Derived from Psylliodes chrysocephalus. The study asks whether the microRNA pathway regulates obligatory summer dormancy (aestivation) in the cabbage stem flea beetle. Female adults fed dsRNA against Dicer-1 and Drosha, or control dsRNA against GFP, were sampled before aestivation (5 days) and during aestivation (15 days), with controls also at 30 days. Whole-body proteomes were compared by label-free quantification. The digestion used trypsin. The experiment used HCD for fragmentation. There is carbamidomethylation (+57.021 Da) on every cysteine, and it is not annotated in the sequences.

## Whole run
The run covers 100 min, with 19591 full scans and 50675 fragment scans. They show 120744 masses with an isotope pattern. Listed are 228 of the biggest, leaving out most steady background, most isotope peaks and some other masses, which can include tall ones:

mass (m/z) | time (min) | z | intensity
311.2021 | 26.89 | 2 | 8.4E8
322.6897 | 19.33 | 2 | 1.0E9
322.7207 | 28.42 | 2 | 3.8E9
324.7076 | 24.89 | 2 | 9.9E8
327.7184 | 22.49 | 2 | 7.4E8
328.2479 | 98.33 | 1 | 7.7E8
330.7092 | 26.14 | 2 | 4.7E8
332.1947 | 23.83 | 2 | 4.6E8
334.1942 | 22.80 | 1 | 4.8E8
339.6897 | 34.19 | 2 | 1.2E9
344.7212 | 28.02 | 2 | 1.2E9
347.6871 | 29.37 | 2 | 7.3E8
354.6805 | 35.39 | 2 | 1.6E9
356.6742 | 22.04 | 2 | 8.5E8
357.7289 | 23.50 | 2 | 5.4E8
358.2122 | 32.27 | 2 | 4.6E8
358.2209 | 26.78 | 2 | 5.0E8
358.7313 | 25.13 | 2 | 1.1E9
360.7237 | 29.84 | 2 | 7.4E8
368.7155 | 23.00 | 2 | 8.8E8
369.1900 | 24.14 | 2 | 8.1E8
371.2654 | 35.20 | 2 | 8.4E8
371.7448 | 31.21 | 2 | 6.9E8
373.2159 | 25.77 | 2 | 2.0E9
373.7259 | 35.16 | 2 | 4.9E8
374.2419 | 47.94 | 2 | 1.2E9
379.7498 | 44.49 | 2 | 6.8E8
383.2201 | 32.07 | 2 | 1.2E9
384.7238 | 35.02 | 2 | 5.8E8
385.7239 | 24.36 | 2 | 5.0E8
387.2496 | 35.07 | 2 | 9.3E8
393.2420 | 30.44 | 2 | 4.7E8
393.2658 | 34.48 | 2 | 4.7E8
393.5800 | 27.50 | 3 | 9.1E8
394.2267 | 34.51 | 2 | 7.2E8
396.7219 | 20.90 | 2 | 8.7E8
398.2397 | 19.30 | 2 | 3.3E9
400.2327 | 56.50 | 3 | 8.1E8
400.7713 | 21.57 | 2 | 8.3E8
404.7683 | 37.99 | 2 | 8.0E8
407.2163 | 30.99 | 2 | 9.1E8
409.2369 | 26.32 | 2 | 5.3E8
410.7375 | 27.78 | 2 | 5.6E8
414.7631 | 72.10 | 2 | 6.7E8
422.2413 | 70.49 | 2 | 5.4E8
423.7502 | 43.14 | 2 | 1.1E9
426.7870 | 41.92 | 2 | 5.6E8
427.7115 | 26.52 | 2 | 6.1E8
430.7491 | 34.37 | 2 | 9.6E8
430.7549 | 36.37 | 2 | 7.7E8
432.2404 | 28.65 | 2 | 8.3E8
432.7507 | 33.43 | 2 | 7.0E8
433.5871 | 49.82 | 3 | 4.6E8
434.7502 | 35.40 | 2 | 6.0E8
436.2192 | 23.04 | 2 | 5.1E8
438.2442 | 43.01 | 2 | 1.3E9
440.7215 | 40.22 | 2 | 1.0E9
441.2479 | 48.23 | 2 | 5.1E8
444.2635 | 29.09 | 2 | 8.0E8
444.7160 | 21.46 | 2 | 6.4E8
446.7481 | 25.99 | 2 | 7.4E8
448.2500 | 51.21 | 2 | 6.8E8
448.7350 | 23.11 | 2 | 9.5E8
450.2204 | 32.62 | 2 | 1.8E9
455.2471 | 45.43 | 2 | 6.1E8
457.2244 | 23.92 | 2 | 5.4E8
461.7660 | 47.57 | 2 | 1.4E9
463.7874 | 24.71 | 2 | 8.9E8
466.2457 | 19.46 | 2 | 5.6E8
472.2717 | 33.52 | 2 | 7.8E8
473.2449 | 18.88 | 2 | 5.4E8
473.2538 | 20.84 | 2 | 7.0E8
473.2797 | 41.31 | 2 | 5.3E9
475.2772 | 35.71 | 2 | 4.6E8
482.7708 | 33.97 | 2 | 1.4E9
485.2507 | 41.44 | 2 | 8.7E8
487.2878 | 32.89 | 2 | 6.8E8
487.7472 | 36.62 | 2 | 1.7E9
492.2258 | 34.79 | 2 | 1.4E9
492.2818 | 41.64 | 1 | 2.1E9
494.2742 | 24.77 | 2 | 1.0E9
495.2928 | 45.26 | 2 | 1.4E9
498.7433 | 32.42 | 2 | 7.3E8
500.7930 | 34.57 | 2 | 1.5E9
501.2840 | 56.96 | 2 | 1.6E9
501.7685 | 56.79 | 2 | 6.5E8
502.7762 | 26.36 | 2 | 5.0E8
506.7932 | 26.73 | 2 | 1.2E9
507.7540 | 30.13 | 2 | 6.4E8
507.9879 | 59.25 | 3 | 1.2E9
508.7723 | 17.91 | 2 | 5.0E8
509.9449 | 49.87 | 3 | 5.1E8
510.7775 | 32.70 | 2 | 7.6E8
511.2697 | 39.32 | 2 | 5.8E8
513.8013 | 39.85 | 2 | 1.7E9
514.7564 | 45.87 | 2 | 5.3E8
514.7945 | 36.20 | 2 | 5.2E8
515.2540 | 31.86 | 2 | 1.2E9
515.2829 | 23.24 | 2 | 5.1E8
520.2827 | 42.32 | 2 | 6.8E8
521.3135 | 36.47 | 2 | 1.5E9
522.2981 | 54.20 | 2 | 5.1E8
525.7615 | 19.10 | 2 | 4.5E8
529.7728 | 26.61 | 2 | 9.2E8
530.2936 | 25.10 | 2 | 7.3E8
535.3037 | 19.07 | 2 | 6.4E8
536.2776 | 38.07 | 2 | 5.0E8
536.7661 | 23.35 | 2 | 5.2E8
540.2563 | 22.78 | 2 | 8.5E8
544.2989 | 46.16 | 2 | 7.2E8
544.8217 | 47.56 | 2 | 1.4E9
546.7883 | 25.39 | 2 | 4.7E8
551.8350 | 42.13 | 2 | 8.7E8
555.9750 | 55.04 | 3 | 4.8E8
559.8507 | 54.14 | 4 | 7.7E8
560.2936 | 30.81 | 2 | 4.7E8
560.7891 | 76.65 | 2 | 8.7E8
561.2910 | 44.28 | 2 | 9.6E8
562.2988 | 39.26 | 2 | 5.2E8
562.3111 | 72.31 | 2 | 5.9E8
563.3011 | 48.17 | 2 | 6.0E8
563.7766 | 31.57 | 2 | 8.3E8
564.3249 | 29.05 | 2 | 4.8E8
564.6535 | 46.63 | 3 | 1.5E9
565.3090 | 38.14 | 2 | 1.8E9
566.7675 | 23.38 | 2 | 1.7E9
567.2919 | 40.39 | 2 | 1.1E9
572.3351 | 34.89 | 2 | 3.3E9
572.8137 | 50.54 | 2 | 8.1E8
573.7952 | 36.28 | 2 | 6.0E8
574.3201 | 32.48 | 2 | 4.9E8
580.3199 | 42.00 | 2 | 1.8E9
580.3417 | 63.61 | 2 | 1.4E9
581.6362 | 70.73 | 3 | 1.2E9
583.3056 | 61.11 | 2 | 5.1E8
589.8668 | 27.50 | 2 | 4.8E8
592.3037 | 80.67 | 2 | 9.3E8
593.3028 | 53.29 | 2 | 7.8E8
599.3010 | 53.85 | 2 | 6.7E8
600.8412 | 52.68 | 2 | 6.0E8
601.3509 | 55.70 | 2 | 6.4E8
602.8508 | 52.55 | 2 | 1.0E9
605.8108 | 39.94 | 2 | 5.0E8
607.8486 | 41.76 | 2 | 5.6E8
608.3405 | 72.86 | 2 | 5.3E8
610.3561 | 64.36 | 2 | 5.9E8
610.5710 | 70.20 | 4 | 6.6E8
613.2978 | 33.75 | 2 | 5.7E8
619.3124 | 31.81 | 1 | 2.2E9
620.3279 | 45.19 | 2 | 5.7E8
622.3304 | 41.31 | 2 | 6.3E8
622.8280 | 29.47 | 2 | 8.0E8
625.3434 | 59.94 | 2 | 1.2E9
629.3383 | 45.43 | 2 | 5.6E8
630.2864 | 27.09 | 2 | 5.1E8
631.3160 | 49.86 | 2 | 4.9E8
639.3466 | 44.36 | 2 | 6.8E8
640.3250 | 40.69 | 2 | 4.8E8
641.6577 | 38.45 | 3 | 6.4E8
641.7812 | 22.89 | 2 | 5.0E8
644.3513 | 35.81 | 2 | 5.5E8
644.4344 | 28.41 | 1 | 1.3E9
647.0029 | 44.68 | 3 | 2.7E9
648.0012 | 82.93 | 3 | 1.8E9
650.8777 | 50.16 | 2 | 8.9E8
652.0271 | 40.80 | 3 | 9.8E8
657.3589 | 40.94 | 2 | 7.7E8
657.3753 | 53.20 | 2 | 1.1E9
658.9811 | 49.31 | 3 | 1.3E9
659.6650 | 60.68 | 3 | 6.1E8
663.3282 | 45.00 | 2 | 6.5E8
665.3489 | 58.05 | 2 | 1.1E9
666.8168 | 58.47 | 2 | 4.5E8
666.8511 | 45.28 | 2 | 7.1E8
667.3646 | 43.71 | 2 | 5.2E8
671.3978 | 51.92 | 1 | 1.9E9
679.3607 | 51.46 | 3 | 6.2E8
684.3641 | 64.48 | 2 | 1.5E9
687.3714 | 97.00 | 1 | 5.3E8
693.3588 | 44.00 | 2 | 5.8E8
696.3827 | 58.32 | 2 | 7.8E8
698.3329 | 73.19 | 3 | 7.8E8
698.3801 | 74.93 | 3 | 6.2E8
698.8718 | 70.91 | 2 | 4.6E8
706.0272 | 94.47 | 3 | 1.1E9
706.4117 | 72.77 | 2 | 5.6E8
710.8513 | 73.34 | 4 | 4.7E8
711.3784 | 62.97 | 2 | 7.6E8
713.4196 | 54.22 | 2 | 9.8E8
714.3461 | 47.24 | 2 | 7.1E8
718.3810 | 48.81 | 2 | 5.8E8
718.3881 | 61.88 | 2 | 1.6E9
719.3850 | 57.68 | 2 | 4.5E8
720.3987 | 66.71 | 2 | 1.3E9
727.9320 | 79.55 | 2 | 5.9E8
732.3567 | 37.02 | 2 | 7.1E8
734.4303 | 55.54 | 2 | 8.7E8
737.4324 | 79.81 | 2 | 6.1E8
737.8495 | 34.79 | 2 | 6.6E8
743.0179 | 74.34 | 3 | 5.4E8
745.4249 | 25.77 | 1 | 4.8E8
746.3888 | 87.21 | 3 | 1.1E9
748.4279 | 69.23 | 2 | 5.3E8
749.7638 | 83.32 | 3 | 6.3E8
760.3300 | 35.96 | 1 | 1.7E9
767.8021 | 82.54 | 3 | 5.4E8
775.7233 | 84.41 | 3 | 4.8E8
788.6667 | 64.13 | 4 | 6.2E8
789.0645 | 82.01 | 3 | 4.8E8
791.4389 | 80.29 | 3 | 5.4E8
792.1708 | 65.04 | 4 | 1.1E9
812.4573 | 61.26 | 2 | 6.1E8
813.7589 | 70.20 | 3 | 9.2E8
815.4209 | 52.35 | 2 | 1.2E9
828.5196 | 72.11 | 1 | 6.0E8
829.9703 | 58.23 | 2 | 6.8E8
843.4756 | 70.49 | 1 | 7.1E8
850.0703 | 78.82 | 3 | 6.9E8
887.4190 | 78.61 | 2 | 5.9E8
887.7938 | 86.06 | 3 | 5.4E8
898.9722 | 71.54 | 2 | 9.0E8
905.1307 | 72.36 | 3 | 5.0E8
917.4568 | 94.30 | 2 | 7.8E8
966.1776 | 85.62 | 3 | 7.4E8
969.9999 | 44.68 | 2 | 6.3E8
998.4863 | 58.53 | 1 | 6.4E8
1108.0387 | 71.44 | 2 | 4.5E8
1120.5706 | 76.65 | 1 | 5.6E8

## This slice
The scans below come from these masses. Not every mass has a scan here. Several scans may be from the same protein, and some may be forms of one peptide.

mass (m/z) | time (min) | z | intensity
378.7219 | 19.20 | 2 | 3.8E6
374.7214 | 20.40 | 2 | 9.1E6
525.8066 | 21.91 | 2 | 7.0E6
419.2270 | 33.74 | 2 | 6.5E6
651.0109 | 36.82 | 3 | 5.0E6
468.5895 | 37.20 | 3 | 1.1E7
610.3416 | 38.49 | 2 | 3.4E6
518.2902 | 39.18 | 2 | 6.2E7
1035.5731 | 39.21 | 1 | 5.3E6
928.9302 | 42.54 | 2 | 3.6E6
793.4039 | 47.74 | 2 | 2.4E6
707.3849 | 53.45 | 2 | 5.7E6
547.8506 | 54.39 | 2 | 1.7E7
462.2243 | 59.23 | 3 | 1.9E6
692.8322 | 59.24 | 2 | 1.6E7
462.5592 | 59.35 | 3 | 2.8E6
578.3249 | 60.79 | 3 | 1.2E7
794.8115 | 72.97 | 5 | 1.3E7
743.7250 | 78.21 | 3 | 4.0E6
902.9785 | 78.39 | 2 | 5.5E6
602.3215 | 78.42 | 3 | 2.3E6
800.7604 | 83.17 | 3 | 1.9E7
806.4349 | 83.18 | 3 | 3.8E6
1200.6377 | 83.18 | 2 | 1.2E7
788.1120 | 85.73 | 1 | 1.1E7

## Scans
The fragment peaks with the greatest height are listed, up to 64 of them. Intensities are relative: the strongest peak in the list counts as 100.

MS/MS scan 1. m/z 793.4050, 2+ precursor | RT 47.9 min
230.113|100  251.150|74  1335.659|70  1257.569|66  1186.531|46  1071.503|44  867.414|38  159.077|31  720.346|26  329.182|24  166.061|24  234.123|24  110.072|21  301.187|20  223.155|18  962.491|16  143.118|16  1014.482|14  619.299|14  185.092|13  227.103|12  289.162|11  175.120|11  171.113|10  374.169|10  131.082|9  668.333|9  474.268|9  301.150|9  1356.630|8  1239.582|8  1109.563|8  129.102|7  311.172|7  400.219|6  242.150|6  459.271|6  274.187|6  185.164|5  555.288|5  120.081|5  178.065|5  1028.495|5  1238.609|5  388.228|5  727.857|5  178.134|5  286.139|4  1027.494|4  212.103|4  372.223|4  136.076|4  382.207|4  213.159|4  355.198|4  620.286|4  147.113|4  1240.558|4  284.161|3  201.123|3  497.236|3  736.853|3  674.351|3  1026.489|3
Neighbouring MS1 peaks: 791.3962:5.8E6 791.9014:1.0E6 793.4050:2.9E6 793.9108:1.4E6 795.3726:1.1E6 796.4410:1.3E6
Putative peptide: LHPEFPYIDAEVR (near certain, 99%)
Fragment ions:
| m/z | ion |
|---|---|
| 110.072 | Imm-H |
| 120.081 | Imm-F |
| 136.076 | Imm-Y |
| 175.120 | y1 |
| 223.155 | a2 |
| 251.150 | b2 |
| 274.187 | y2 |
| 374.169 | int. PEF |
| 474.268 | y4 |
| 555.288 | y9^2 |
| 668.333 | y11^2 |
| 727.857 | y12-H2O^2 |
| 736.853 | y12^2 |
| 962.491 | y8 |
| 1109.563 | y9 |
| 1238.609 | y10 |
| 1335.659 | y11 |

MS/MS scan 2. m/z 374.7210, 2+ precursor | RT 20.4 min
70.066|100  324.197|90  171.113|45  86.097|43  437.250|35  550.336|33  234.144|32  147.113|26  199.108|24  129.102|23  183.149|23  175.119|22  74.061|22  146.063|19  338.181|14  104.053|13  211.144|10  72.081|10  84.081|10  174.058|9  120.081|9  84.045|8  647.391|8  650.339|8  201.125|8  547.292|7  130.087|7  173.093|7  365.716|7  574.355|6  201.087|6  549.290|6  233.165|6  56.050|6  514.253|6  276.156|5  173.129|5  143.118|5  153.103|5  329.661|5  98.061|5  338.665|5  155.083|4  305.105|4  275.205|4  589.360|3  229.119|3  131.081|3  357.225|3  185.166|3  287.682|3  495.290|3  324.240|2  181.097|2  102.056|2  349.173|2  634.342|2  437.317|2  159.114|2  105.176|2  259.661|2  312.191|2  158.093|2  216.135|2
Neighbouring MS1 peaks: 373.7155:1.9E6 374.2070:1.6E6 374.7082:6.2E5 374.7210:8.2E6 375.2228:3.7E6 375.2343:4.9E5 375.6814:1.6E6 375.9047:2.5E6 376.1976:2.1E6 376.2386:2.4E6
Putative peptide: TPGFAKK (long shot, 25%)
Fragment ions:
| m/z | ion |
|---|---|
| 70.066 | Imm-P |
| 74.061 | a1 |
| 84.081 | Imm-K-NH3 |
| 120.081 | Imm-F |
| 129.102 | y1-H2O |
| 130.087 | y1-NH3 |
| 147.113 | y1 |
| 155.083 | int. PG |
| 171.113 | a2 |
| 181.097 | b2-H2O |
| 199.108 | b2 |
| 275.205 | y2 |
| 324.197 | y6^2 |
| 365.716 | parent-H2O^2 |
| 550.336 | y5 |
| 647.391 | y6 |

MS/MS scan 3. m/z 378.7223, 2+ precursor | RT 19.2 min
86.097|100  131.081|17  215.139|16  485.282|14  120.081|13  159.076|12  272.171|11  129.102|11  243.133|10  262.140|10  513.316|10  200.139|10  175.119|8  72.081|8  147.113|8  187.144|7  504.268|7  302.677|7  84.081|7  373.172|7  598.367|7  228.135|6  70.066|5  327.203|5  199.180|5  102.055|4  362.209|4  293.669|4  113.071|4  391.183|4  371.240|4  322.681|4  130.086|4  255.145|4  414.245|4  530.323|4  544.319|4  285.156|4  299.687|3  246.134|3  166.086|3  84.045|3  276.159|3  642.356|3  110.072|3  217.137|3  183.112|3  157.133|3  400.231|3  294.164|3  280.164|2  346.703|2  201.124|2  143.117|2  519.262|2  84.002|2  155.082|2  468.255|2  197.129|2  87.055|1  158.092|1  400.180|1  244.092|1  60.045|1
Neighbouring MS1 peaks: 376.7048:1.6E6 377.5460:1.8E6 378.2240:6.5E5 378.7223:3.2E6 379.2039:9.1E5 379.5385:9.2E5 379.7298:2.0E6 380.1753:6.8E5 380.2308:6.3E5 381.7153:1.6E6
Putative peptide: SALNVPR (near certain, 99%)
Fragment ions:
| m/z | ion |
|---|---|
| 60.045 | a1 |
| 70.066 | Imm-P |
| 72.081 | Imm-V |
| 86.097 | Imm-L/I |
| 87.055 | Imm-N |
| 131.081 | a2 |
| 158.092 | y1-NH3 |
| 159.076 | b2 |
| 175.119 | y1 |
| 197.129 | int. VP |
| 200.139 | int. LN-CO |
| 228.135 | int. LN |
| 255.145 | y2-NH3 |
| 272.171 | y2 |
| 299.687 | y5^2 |
| 327.203 | int. LNV |
| 371.240 | y3 |
| 468.255 | y4-NH3 |
| 485.282 | y4 |
| 598.367 | y5 |

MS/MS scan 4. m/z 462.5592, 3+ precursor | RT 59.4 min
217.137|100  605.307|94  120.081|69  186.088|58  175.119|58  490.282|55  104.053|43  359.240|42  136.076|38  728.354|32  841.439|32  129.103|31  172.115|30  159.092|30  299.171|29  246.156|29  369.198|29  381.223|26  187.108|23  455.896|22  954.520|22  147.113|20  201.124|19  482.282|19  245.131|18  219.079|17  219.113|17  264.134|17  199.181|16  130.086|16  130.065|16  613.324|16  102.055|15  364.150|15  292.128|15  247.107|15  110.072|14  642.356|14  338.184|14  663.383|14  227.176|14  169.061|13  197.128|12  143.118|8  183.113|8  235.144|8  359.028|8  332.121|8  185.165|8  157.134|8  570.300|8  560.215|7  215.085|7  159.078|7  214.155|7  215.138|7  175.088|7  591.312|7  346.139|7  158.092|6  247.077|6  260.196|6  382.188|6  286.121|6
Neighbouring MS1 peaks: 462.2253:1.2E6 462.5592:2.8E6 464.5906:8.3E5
Putative peptide: EYAMTAIDMIAR isolated at M+1 (near certain, 99%)
Fragment ions:
| m/z | ion |
|---|---|
| 102.055 | a1 |
| 104.053 | Imm-M |
| 136.076 | Imm-Y |
| 158.092 | y1-NH3 |
| 175.119 | y1 |
| 246.156 | y2 |
| 346.139 | b3-H2O |
| 359.240 | y3 |
| 364.150 | b3 |
| 490.282 | y4 |
| 605.307 | y5 |

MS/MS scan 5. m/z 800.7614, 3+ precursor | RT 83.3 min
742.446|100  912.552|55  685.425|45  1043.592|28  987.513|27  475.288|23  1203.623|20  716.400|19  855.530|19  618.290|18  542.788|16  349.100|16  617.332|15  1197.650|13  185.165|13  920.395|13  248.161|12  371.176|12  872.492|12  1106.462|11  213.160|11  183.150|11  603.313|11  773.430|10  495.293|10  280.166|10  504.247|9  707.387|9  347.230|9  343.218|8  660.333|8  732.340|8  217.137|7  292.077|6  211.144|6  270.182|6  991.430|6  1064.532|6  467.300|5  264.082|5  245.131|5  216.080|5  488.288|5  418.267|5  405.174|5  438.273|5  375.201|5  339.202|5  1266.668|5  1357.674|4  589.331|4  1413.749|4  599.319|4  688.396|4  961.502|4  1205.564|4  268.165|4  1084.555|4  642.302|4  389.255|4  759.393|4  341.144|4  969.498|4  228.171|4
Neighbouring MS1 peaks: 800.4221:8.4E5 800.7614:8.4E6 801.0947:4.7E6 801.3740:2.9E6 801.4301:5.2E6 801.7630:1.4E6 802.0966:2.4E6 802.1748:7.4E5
Putative peptide: IVGFAEVGVDPLCMGIGPIGAVTK (near certain, 99%)
Fragment ions:
| m/z | ion |
|---|---|
| 183.150 | int. PL-CO |
| 185.165 | a2 |
| 211.144 | int. PL |
| 213.160 | b2 |
| 248.161 | y2 |
| 264.082 | int. CM-CO |
| 268.165 | int. IGP |
| 270.182 | b3 |
| 292.077 | int. CM |
| 339.202 | int. PIGA |
| 343.218 | y7^2 |
| 347.230 | y3 |
| 349.100 | int. CMG |
| 371.176 | int. PLC |
| 375.201 | int. VGFA |
| 405.174 | int. GFAE |
| 418.267 | y4 |
| 438.273 | int. PIGAV |
| 475.288 | y5 |
| 488.288 | b5 |
| 589.331 | a6 |
| 599.319 | b6-H2O |
| 617.332 | b6 |
| 685.425 | y7 |
| 707.387 | y14^2 |
| 716.400 | b7 |
| 742.446 | y8 |
| 855.530 | y9 |
| 872.492 | b9 |
| 912.552 | y10 |
| 969.498 | b10-H2O |
| 987.513 | b10 |
| 1043.592 | y11 |
| 1197.650 | b12 |
| 1203.623 | y12 |
| 1357.674 | b13 |
| 1413.749 | y14 |

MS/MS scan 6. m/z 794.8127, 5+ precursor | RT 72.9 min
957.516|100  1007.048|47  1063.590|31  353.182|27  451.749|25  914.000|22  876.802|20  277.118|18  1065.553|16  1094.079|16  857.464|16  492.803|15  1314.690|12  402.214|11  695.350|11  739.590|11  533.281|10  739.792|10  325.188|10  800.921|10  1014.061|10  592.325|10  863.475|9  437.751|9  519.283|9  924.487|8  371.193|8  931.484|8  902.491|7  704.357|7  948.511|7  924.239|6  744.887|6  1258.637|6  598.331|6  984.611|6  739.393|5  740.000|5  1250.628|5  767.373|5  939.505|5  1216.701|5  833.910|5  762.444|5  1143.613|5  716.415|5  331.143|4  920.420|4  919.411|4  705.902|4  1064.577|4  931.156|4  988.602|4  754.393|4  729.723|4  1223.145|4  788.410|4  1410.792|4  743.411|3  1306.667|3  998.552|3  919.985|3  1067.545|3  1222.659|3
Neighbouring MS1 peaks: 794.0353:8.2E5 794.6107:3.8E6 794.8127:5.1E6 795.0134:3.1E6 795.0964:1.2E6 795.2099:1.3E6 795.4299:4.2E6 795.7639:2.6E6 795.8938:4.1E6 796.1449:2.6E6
Putative peptide: FEPPLFHPNVYPSGTVCLSLLDEEKDWRPAITIK isolated at M+1 (very likely, 85%)
Fragment ions:
| m/z | ion |
|---|---|
| 277.118 | b2 |
| 492.803 | y8^2 |
| 592.325 | int. PPLFH |
| 729.723 | y18^3 |
| 739.393 | y32^5 |
| 739.590 | y32^5 isotope |
| 739.792 | y32^5 2nd isotope |
| 743.411 | y12^2 |
| 800.921 | y13^2 |
| 857.464 | y14^2 |
| 876.802 | y23^3 |
| 914.000 | y15^2 |
| 931.156 | y24^3 |
| 931.484 | y24^3 isotope |
| 948.511 | y16-H2O^2 |
| 957.516 | y16^2 |
| 984.611 | y8 |
| 1014.061 | y17^2 |
| 1094.079 | y18^2 |
| 1143.613 | y19^2 |
| 1222.659 | y21^2 |
| 1314.690 | y23^2 |

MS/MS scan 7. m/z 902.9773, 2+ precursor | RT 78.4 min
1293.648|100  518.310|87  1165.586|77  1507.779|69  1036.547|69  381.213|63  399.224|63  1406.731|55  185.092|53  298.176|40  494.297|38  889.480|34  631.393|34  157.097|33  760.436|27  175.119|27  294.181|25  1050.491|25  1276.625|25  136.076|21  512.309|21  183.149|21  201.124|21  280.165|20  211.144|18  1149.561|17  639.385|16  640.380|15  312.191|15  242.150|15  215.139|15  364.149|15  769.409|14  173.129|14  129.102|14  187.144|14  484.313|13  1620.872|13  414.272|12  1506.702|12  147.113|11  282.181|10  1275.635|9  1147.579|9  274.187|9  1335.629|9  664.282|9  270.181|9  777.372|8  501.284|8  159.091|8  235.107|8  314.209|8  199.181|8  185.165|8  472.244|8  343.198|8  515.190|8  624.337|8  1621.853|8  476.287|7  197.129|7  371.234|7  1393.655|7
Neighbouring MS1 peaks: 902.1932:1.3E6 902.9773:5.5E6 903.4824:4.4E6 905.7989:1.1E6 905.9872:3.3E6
Putative peptide: SPITLQEFEELPFVR (near certain, 99%)
Fragment ions:
| m/z | ion |
|---|---|
| 157.097 | a2 |
| 175.119 | y1 |
| 183.149 | int. PI-CO |
| 185.092 | b2 |
| 187.144 | int. IT-CO |
| 197.129 | int. IT-H2O |
| 211.144 | int. PI |
| 215.139 | int. IT |
| 242.150 | int. LQ |
| 270.181 | a3 |
| 274.187 | y2 |
| 280.165 | b3-H2O |
| 294.181 | int. PIT-H2O |
| 298.176 | b3 |
| 312.191 | int. PIT |
| 343.198 | int. TLQ |
| 381.213 | b4-H2O |
| 399.224 | b4 |
| 472.244 | int. TLQE |
| 484.313 | a5 |
| 494.297 | b5-H2O |
| 501.284 | y4-NH3 |
| 512.309 | b5 |
| 518.310 | y4 |
| 631.393 | y5 |
| 760.436 | y6 |
| 769.409 | b7 |
| 889.480 | y7 |
| 1036.547 | y8 |
| 1147.579 | y9-H2O |
| 1165.586 | y9 |
| 1275.635 | y10-H2O |
| 1276.625 | y10-NH3 |
| 1293.648 | y10 |
| 1406.731 | y11 |
| 1507.779 | y12 |
| 1620.872 | y13 |

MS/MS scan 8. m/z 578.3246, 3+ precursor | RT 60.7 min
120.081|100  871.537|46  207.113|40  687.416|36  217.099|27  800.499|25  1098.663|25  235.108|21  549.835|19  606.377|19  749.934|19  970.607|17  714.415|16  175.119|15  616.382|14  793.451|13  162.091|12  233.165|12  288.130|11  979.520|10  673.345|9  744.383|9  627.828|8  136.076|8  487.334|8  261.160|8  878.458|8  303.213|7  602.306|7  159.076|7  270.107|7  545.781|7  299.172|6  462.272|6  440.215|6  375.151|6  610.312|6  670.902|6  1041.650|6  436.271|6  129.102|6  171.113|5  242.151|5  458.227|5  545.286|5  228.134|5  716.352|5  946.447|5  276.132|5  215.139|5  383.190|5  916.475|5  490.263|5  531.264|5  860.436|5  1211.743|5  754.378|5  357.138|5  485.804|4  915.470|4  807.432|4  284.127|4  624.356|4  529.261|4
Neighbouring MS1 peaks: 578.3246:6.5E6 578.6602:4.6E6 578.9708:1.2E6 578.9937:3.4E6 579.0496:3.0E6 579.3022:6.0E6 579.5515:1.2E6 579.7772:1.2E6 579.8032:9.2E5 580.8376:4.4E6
Putative peptide: FSASELGAVAIAEAIKR (near certain, 99%)
Fragment ions:
| m/z | ion |
|---|---|
| 120.081 | Imm-F |
| 159.076 | int. SA |
| 171.113 | int. LG |
| 175.119 | y1 |
| 207.113 | a2 |
| 217.099 | b2-H2O |
| 228.134 | int. GAV |
| 235.108 | b2 |
| 242.151 | int. LGA |
| 299.172 | int. GAVA |
| 303.213 | y2 |
| 375.151 | int. SASE |
| 436.271 | y8^2 |
| 485.804 | y9^2 |
| 487.334 | y4 |
| 549.835 | y11^2 |
| 606.377 | y12^2 |
| 616.382 | y5 |
| 670.902 | y13^2 |
| 687.416 | y6 |
| 714.415 | y14^2 |
| 749.934 | y15^2 |
| 793.451 | y16^2 |
| 800.499 | y7 |
| 871.537 | y8 |
| 970.607 | y9 |
| 1041.650 | y10 |
| 1098.663 | y11 |
| 1211.743 | y12 |
Probable second peptide in the scan: KYGLPEEEIFQTADLFEKR (4+, m/z 579.05): b4 462.272, y6 807.432, b8 946.447, y8 979.520

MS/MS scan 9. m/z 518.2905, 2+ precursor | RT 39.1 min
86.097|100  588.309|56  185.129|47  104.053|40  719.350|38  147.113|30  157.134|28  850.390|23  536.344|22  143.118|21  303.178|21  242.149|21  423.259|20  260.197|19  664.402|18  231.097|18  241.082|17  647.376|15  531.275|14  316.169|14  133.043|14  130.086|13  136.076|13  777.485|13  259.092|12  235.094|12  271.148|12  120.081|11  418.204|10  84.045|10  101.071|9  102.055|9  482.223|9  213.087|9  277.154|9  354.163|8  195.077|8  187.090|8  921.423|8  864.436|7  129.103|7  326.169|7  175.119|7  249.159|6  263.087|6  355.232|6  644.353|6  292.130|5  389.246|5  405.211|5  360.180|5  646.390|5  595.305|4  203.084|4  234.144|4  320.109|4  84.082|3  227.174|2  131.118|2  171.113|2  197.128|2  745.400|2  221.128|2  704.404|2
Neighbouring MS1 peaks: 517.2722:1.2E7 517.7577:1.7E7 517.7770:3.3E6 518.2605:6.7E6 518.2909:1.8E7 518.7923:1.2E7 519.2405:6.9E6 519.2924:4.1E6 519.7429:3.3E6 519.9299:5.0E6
Putative peptide: EEIQLYIK (near certain, 99%)
Fragment ions:
| m/z | ion |
|---|---|
| 84.045 | Imm-E-H2O |
| 84.082 | Imm-K-NH3 |
| 86.097 | Imm-L/I |
| 101.071 | Imm-Q |
| 102.055 | a1 |
| 129.103 | y1-H2O |
| 130.086 | y1-NH3 |
| 136.076 | Imm-Y |
| 147.113 | y1 |
| 231.097 | a2 |
| 241.082 | b2-H2O |
| 259.092 | b2 |
| 260.197 | y2 |
| 354.163 | b3-H2O |
| 355.232 | int. IQL |
| 389.246 | y6^2 |
| 405.211 | int. QLY |
| 423.259 | y3 |
| 482.223 | b4-H2O |
| 536.344 | y4 |
| 595.305 | b5-H2O |
| 647.376 | y5-NH3 |
| 664.402 | y5 |
| 777.485 | y6 |

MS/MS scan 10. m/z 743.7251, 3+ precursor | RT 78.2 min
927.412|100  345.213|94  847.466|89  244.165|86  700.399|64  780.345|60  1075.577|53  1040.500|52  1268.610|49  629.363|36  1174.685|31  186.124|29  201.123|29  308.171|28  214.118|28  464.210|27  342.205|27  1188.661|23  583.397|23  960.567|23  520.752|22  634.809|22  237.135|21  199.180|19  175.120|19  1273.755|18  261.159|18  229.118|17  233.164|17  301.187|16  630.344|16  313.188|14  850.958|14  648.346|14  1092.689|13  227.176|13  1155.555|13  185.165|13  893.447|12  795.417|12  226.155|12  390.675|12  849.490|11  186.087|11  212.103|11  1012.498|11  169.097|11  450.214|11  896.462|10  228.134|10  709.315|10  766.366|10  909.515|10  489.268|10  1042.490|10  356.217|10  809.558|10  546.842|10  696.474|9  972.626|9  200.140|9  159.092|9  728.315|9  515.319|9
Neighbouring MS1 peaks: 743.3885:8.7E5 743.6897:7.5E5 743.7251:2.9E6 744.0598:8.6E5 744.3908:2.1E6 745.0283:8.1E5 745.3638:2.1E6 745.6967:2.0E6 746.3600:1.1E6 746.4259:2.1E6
Putative peptide: VHAPCSGAFLLDIFANAVTPK isolated at M+1 (near certain, 99%)
Fragment ions:
| m/z | ion |
|---|---|
| 169.097 | int. AP |
| 186.087 | int. AN |
| 199.180 | int. LL-CO |
| 201.123 | int. VT |
| 226.155 | y2-H2O |
| 227.176 | int. LL |
| 229.118 | int. LD |
| 233.164 | int. FL-CO |
| 237.135 | b2 |
| 244.165 | y2 |
| 261.159 | int. FL |
| 308.171 | b3 |
| 342.205 | int. LLD |
| 345.213 | y3 |
| 390.675 | b8^2 |
| 464.210 | b9^2 |
| 489.268 | int. FLLD |
| 515.319 | y5 |
| 520.752 | b10^2 |
| 629.363 | y6 |
| 634.809 | b12^2 |
| 700.399 | y7 |
| 709.315 | b7 |
| 780.345 | b8 |
| 847.466 | y8 |
| 927.412 | b9 |
| 1012.498 | a10 |
| 1040.500 | b10 |
| 1075.577 | y10 |
| 1188.661 | y11 |
| 1268.610 | b12 |

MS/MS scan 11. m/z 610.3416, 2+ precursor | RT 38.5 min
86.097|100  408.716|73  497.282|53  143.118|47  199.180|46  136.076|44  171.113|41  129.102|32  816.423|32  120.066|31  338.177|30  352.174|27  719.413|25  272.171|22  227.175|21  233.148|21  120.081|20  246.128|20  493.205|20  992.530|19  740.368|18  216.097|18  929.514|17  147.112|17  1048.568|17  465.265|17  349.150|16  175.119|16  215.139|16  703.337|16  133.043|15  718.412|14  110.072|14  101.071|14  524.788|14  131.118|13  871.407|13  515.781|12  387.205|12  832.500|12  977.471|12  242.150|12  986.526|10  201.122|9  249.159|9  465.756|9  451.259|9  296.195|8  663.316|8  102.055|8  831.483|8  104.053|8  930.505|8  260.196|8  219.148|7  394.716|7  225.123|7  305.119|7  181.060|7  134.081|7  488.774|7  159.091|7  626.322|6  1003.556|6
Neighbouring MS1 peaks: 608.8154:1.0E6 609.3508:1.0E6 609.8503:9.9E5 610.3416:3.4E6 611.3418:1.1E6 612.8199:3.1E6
Putative peptide: no peptide assigned

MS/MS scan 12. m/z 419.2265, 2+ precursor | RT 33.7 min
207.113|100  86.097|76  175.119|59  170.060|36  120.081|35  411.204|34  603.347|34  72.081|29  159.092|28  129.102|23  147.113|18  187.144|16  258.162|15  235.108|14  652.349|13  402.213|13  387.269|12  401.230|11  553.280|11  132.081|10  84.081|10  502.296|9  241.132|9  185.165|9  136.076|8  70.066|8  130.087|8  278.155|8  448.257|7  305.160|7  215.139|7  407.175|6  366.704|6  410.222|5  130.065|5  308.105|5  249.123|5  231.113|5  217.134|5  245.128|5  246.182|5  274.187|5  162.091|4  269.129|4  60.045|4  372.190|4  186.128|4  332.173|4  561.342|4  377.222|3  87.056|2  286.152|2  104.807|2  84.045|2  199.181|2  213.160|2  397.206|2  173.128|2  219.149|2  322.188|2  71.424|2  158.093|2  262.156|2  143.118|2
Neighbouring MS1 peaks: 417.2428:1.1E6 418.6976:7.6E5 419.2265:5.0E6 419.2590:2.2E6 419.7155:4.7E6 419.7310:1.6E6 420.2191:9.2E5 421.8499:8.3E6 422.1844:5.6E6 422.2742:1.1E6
Putative peptide: SFTDLVR (very likely, 95%)
Fragment ions:
| m/z | ion |
|---|---|
| 60.045 | a1 |
| 72.081 | Imm-V |
| 86.097 | Imm-L/I |
| 120.081 | Imm-F |
| 158.093 | y1-NH3 |
| 175.119 | y1 |
| 185.165 | int. LV-CO |
| 207.113 | a2 |
| 213.160 | int. LV |
| 231.113 | int. FT-H2O |
| 235.108 | b2 |
| 249.123 | int. FT |
| 274.187 | y2 |
| 366.704 | y6-H2O^2 |
| 387.269 | y3 |
| 410.222 | parent-H2O^2 |
| 502.296 | y4 |
| 603.347 | y5 |

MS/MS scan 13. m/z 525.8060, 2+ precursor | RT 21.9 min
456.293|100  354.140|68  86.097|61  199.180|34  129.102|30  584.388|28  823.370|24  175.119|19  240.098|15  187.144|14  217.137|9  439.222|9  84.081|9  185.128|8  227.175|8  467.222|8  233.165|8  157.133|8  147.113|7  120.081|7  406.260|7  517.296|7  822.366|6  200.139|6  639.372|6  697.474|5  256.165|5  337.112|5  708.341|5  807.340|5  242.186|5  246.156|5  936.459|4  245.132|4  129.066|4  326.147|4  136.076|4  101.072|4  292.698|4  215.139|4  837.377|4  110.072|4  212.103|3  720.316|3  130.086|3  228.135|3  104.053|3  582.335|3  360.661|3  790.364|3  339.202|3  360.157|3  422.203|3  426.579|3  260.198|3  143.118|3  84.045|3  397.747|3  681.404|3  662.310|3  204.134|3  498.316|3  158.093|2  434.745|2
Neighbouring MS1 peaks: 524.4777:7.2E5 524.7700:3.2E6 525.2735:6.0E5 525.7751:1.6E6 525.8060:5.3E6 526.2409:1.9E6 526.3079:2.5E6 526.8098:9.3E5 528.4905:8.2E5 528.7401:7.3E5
Putative peptide: [-17.0265]-QQNLKPLAR (near certain, 99%)
Fragment ions:
| m/z | ion |
|---|---|
| 84.045 | a1 |
| 84.081 | Imm-K-NH3 |
| 86.097 | Imm-L/I |
| 101.072 | Imm-Q |
| 157.133 | int. LA-CO |
| 158.093 | y1-NH3 |
| 175.119 | y1 |
| 185.128 | int. LA |
| 200.139 | int. NL-CO |
| 212.103 | a2 |
| 228.135 | int. NL |
| 240.098 | b2 |
| 242.186 | int. LK |
| 246.156 | y2 |
| 292.698 | y5^2 |
| 326.147 | a3 |
| 337.112 | b3-NH3 |
| 354.140 | b3 |
| 397.747 | y7-NH3^2 |
| 406.260 | y7^2 |
| 456.293 | y4 |
| 467.222 | b4 |
| 517.296 | parent-NH3^2 |
| 584.388 | y5 |
| 697.474 | y6 |

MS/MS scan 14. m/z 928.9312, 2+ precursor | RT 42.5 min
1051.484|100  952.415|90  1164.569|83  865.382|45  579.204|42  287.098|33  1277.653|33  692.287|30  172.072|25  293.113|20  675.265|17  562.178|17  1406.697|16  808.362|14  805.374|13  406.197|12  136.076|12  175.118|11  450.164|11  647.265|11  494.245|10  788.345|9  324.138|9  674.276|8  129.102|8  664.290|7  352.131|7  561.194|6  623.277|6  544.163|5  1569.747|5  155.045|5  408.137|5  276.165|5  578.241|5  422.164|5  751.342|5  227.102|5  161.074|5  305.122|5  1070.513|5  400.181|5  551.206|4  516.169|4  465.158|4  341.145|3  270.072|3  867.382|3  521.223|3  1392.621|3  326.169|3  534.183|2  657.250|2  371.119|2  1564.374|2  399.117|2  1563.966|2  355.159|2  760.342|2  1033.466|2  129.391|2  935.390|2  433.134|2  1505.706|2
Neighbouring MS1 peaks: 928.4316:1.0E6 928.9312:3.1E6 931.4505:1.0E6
Putative peptide: NGDYEIIVSGGQESMTR isolated at M+1 (near certain, 99%)
Fragment ions:
| m/z | ion |
|---|---|
| 136.076 | Imm-Y |
| 155.045 | b2-NH3 |
| 172.072 | b2 |
| 175.118 | y1 |
| 270.072 | b3-NH3 |
| 276.165 | y2 |
| 287.098 | b3 |
| 293.113 | int. YE |
| 406.197 | int. YEI |
| 408.137 | int. DYE |
| 422.164 | a4 |
| 433.134 | b4-NH3 |
| 450.164 | b4 |
| 521.223 | int. DYEI |
| 551.206 | a5 |
| 561.194 | b5-H2O |
| 562.178 | b5-NH3 |
| 579.204 | b5 |
| 623.277 | y5 |
| 664.290 | a6 |
| 674.276 | b6-H2O |
| 675.265 | b6-NH3 |
| 692.287 | b6 |
| 751.342 | y6 |
| 788.345 | b7-NH3 |
| 805.374 | b7 |
| 808.362 | y7 |
| 865.382 | y8 |
| 935.390 | y9-NH3 |
| 952.415 | y9 |
| 1033.466 | y10-H2O |
| 1051.484 | y10 |
| 1164.569 | y11 |
| 1277.653 | y12 |
| 1406.697 | y13 |
| 1569.747 | y14 |

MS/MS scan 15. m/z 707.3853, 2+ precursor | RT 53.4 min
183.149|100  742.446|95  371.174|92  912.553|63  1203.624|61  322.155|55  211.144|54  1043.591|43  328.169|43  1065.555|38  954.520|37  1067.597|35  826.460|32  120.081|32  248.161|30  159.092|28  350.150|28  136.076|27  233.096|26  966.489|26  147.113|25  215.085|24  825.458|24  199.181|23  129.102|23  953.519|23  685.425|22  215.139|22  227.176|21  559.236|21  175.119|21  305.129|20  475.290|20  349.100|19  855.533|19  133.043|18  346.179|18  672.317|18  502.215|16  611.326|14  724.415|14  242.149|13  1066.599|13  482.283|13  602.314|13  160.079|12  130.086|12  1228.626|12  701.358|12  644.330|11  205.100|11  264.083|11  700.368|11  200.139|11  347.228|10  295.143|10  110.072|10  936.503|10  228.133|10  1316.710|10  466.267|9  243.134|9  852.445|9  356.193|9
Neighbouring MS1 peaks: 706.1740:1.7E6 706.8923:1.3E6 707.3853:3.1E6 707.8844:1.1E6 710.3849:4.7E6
Relative to scan 5, the neutral mass is about 986.51 Da lighter. Recurring here: that scan's y3, y5, y7, y8, y9, y10, y11 and y12. Shifted by that mass: scan 5's b12 to 211.144 (b2 here), b13 to 371.174 (b3 here).
Putative peptide: PLCMGIGPIGAVTK (near certain, 99%)
Fragment ions:
| m/z | ion |
|---|---|
| 129.102 | y1-H2O |
| 130.086 | y1-NH3 |
| 133.043 | Imm-C(cam) |
| 147.113 | y1 |
| 183.149 | a2 |
| 211.144 | b2 |
| 228.133 | int. GIG |
| 242.149 | int. IGA |
| 248.161 | y2 |
| 347.228 | y3 |
| 349.100 | int. CMG |
| 371.174 | b3 |
| 475.290 | y5 |
| 502.215 | b4 |
| 559.236 | b5 |
| 602.314 | y12^2 |
| 644.330 | a6 |
| 672.317 | b6 |
| 685.425 | y7 |
| 742.446 | y8 |
| 855.533 | y9 |
| 912.553 | y10 |
| 1043.591 | y11 |
| 1203.624 | y12 |
| 1316.710 | y13 |

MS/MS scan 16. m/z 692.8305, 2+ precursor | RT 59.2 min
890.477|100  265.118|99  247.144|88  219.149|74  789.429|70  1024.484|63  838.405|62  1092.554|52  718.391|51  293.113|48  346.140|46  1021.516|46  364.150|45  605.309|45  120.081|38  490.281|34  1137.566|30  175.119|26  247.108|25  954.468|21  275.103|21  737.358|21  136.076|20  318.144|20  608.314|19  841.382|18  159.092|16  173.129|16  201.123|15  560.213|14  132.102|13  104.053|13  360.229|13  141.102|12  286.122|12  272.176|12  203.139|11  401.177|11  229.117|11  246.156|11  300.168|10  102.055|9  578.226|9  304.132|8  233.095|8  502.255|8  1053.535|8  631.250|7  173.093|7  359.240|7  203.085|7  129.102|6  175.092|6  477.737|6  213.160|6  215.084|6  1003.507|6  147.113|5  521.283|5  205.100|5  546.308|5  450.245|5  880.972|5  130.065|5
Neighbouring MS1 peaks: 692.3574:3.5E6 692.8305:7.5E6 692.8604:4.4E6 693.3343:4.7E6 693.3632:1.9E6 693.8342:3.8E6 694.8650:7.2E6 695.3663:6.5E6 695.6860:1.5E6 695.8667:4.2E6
Putative peptide: EYAMTAIDMIAR (near certain, 99%)
Fragment ions:
| m/z | ion |
|---|---|
| 102.055 | a1 |
| 104.053 | Imm-M |
| 136.076 | Imm-Y |
| 173.093 | int. TA |
| 175.092 | int. AM-CO |
| 175.119 | y1 |
| 201.123 | int. ID-CO |
| 203.085 | int. AM |
| 205.100 | int. MT-CO |
| 215.084 | int. MT-H2O |
| 229.117 | int. ID |
| 233.095 | int. MT |
| 246.156 | y2 |
| 265.118 | a2 |
| 275.103 | b2-H2O |
| 286.122 | int. AMT-H2O |
| 293.113 | b2 |
| 304.132 | int. AMT |
| 346.140 | b3-H2O |
| 359.240 | y3 |
| 364.150 | b3 |
| 490.281 | y4 |
| 502.255 | y9-H2O^2 |
| 578.226 | b5-H2O |
| 605.309 | y5 |
| 718.391 | y6 |
| 789.429 | y7 |
| 890.477 | y8 |
| 1003.507 | y9-H2O |
| 1021.516 | y9 |
| 1092.554 | y10 |
Probable second peptide in the scan: FVIWTESAFQR (2+, m/z 692.36): b2 247.144, b3 360.229, y3 450.245, y4 521.283, b4 546.308, y5 608.314, y6 737.358, y7 838.405, y8 1024.484, y9 1137.566

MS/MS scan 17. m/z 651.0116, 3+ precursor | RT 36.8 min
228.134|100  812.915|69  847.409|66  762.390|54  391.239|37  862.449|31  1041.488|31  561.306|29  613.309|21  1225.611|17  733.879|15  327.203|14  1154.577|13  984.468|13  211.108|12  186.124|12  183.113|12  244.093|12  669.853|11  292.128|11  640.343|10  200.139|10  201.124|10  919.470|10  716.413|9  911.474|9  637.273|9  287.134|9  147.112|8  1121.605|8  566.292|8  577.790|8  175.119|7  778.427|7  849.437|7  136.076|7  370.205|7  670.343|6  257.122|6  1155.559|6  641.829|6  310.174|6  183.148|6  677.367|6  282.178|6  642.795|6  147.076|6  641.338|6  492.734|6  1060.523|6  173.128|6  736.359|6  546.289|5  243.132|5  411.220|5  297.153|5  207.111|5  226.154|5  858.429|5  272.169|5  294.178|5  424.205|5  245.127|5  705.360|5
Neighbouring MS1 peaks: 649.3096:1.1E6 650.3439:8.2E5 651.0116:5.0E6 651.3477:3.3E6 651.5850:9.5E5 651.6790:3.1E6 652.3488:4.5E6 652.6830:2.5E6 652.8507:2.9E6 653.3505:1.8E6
Putative peptide: INVTGGAIALGHPIGCSGTR (near certain, 99%)
Fragment ions:
| m/z | ion |
|---|---|
| 173.128 | int. VT-CO |
| 175.119 | y1 |
| 183.113 | int. VT-H2O |
| 200.139 | a2 |
| 201.124 | int. VT |
| 211.108 | b2-NH3 |
| 228.134 | b2 |
| 287.134 | int. TGGA |
| 310.174 | b3-NH3 |
| 327.203 | b3 |
| 411.220 | b4-NH3 |
| 424.205 | y8^2 |
| 492.734 | y9^2 |
| 577.790 | y11^2 |
| 613.309 | y12^2 |
| 637.273 | y6 |
| 669.853 | y13^2 |
| 733.879 | y15^2 |
| 762.390 | y16^2 |
| 812.915 | y17^2 |
| 847.409 | y8 |
| 862.449 | y18^2 |
| 919.470 | y19^2 |
| 984.468 | y9 |
| 1041.488 | y10 |
| 1154.577 | y11 |
| 1225.611 | y12 |

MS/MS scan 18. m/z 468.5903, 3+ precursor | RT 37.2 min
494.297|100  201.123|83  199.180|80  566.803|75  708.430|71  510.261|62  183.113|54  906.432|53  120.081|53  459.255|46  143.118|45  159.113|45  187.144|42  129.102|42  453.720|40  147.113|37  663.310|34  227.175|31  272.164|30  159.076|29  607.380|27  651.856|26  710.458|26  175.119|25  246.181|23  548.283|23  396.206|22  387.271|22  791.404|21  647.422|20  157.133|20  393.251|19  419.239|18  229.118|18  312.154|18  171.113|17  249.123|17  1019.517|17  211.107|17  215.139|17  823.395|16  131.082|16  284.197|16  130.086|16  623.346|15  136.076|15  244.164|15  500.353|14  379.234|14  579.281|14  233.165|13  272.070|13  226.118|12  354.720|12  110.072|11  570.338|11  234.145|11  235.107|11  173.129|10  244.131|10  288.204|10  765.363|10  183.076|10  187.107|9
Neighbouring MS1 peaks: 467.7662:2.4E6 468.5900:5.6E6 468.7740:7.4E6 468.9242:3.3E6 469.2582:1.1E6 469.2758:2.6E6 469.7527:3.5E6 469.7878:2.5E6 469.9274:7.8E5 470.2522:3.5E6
Putative peptide: TGILIDKDEFPR (near certain, 99%)
Fragment ions:
| m/z | ion |
|---|---|
| 120.081 | Imm-F |
| 131.082 | a2 |
| 159.076 | b2 |
| 175.119 | y1 |
| 244.164 | a3 |
| 272.164 | b3 |
| 284.197 | int. GIL |
| 396.206 | y6^2 |
| 419.239 | y3 |
| 453.720 | y7^2 |
| 510.261 | y8^2 |
| 548.283 | y4 |
| 566.803 | b10^2 |
| 623.346 | y10^2 |
| 651.856 | y11^2 |
| 663.310 | y5 |
| 791.404 | y6 |
| 906.432 | y7 |
| 1019.517 | y8 |

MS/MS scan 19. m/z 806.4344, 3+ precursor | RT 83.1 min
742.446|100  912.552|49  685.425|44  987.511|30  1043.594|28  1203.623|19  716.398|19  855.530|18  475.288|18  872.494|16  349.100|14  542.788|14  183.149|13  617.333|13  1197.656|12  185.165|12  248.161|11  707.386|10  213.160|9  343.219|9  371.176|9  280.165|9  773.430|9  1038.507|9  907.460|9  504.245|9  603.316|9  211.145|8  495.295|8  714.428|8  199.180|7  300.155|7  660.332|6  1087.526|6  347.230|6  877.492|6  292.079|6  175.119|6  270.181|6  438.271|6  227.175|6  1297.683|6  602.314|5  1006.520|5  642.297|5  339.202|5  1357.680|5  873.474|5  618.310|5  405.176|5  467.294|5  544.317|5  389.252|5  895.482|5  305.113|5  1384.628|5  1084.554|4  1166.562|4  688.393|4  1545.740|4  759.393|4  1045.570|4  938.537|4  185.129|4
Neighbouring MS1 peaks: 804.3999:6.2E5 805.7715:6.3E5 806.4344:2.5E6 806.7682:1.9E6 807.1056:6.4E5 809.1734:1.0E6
Putative peptide: IVGFAEVGVDP[+15.9949]LCMGIGPIGAVTK isolated at M+1 (likely, 75%); IVGFAEVGVDPLCM[+15.9949]GIGPIGAVTK isolated at M+1 (long shot, 15%)
Fragment ions, taking the likeliest candidate:
| m/z | ion |
|---|---|
| 183.149 | int. PI-CO |
| 185.165 | a2 |
| 211.145 | int. PI |
| 213.160 | b2 |
| 248.161 | y2 |
| 270.181 | b3 |
| 292.079 | int. CM |
| 300.155 | int. AEV |
| 339.202 | int. PIGA |
| 343.219 | y7^2 |
| 347.230 | y3 |
| 349.100 | int. CMG |
| 405.176 | int. GFAE |
| 438.271 | int. PIGAV |
| 475.288 | y5 |
| 602.314 | y12^2 |
| 617.333 | b6 |
| 685.425 | y7 |
| 716.398 | b7 |
| 742.446 | y8 |
| 855.530 | y9 |
| 872.494 | b9 |
| 912.552 | y10 |
| 987.511 | b10 |
| 1043.594 | y11 |
| 1203.623 | y12 |

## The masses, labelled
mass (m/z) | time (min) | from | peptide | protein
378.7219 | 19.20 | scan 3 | SALNVPR | LIM zinc-binding domain-containing protein (A0A9P0CG62)
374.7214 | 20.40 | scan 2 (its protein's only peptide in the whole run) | TPGFAKK (only a guess) | C2H2-type domain-containing protein (A0A9P0CFY8), if the peptide is right (rests on one peptide)
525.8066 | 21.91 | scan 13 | [-17.0265]-QQNLKPLAR | Acetyl-CoA acetyltransferase (A0A9P0D4J6)
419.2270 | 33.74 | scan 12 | SFTDLVR | LIM zinc-binding domain-containing protein (A0A9P0CG62)
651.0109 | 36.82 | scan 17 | INVTGGAIALGHPIGCSGTR | Acetyl-CoA acetyltransferase (A0A9P0D4J6)
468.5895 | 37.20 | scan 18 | TGILIDKDEFPR | Acetyl-CoA acetyltransferase (A0A9P0D4J6)
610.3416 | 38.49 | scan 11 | unknown | -
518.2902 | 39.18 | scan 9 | EEIQLYIK | Glycerol-3-phosphate dehydrogenase (A0A9P0CNW8)
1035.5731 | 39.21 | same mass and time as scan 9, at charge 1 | EEIQLYIK | Glycerol-3-phosphate dehydrogenase (A0A9P0CNW8)
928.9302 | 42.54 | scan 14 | NGDYEIIVSGGQESMTR isolated at M+1 | Acetyl-CoA acetyltransferase (A0A9P0D4J6)
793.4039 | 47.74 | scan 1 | LHPEFPYIDAEVR | Glycerol-3-phosphate dehydrogenase (A0A9P0CNW8)
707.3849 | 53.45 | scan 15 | PLCMGIGPIGAVTK | Acetyl-CoA acetyltransferase (A0A9P0D4J6)
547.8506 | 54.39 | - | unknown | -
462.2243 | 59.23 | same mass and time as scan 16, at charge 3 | EYAMTAIDMIAR | Glycerol-3-phosphate dehydrogenase (A0A9P0CNW8)
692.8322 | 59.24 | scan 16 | EYAMTAIDMIAR | Glycerol-3-phosphate dehydrogenase (A0A9P0CNW8)
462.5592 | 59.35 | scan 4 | EYAMTAIDMIAR isolated at M+1 | Glycerol-3-phosphate dehydrogenase (A0A9P0CNW8)
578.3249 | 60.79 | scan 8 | FSASELGAVAIAEAIKR | Acetyl-CoA acetyltransferase (A0A9P0D4J6)
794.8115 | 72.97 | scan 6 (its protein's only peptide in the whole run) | FEPPLFHPNVYPSGTVCLSLLDEEKDWRPAITIK isolated at M+1 | UBC core domain-containing protein (A0A9P0CJ72) (rests on one peptide)
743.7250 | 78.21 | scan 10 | VHAPCSGAFLLDIFANAVTPK isolated at M+1 | LIM zinc-binding domain-containing protein (A0A9P0CG62)
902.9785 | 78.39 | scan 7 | SPITLQEFEELPFVR | LIM zinc-binding domain-containing protein (A0A9P0CG62)
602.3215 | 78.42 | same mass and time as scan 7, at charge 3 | SPITLQEFEELPFVR | LIM zinc-binding domain-containing protein (A0A9P0CG62)
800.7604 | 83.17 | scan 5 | IVGFAEVGVDPLCMGIGPIGAVTK | Acetyl-CoA acetyltransferase (A0A9P0D4J6)
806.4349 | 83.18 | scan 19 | IVGFAEVGVDP[+15.9949]LCMGIGPIGAVTK isolated at M+1 (site uncertain) | Acetyl-CoA acetyltransferase (A0A9P0D4J6)
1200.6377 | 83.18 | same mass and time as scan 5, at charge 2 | IVGFAEVGVDPLCMGIGPIGAVTK | Acetyl-CoA acetyltransferase (A0A9P0D4J6)
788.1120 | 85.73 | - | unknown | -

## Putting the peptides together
- Scans 1, 4, 9 and 16: 3 peptides of Glycerol-3-phosphate dehydrogenase (PSYICH_LOCUS5953, A0A9P0CNW8). These scans cover residues 523-535, 540-551 and 619-626 of its 727 residues.
- Scans 3, 7, 10 and 12: 4 peptides of LIM zinc-binding domain-containing protein (PSYICH_LOCUS2982, A0A9P0CG62). These scans cover residues 95-101, 383-389, 555-569 and 648-668 of its 821 residues.
- Scans 5, 8, 13, 14, 15, 17, 18 and 19: 7 peptides of Acetyl-CoA acetyltransferase (PSYICH_LOCUS11984, A0A9P0D4J6). These scans cover residues 24-40, 104-120, 206-217, 263-295 and 334-353 of its 388 residues.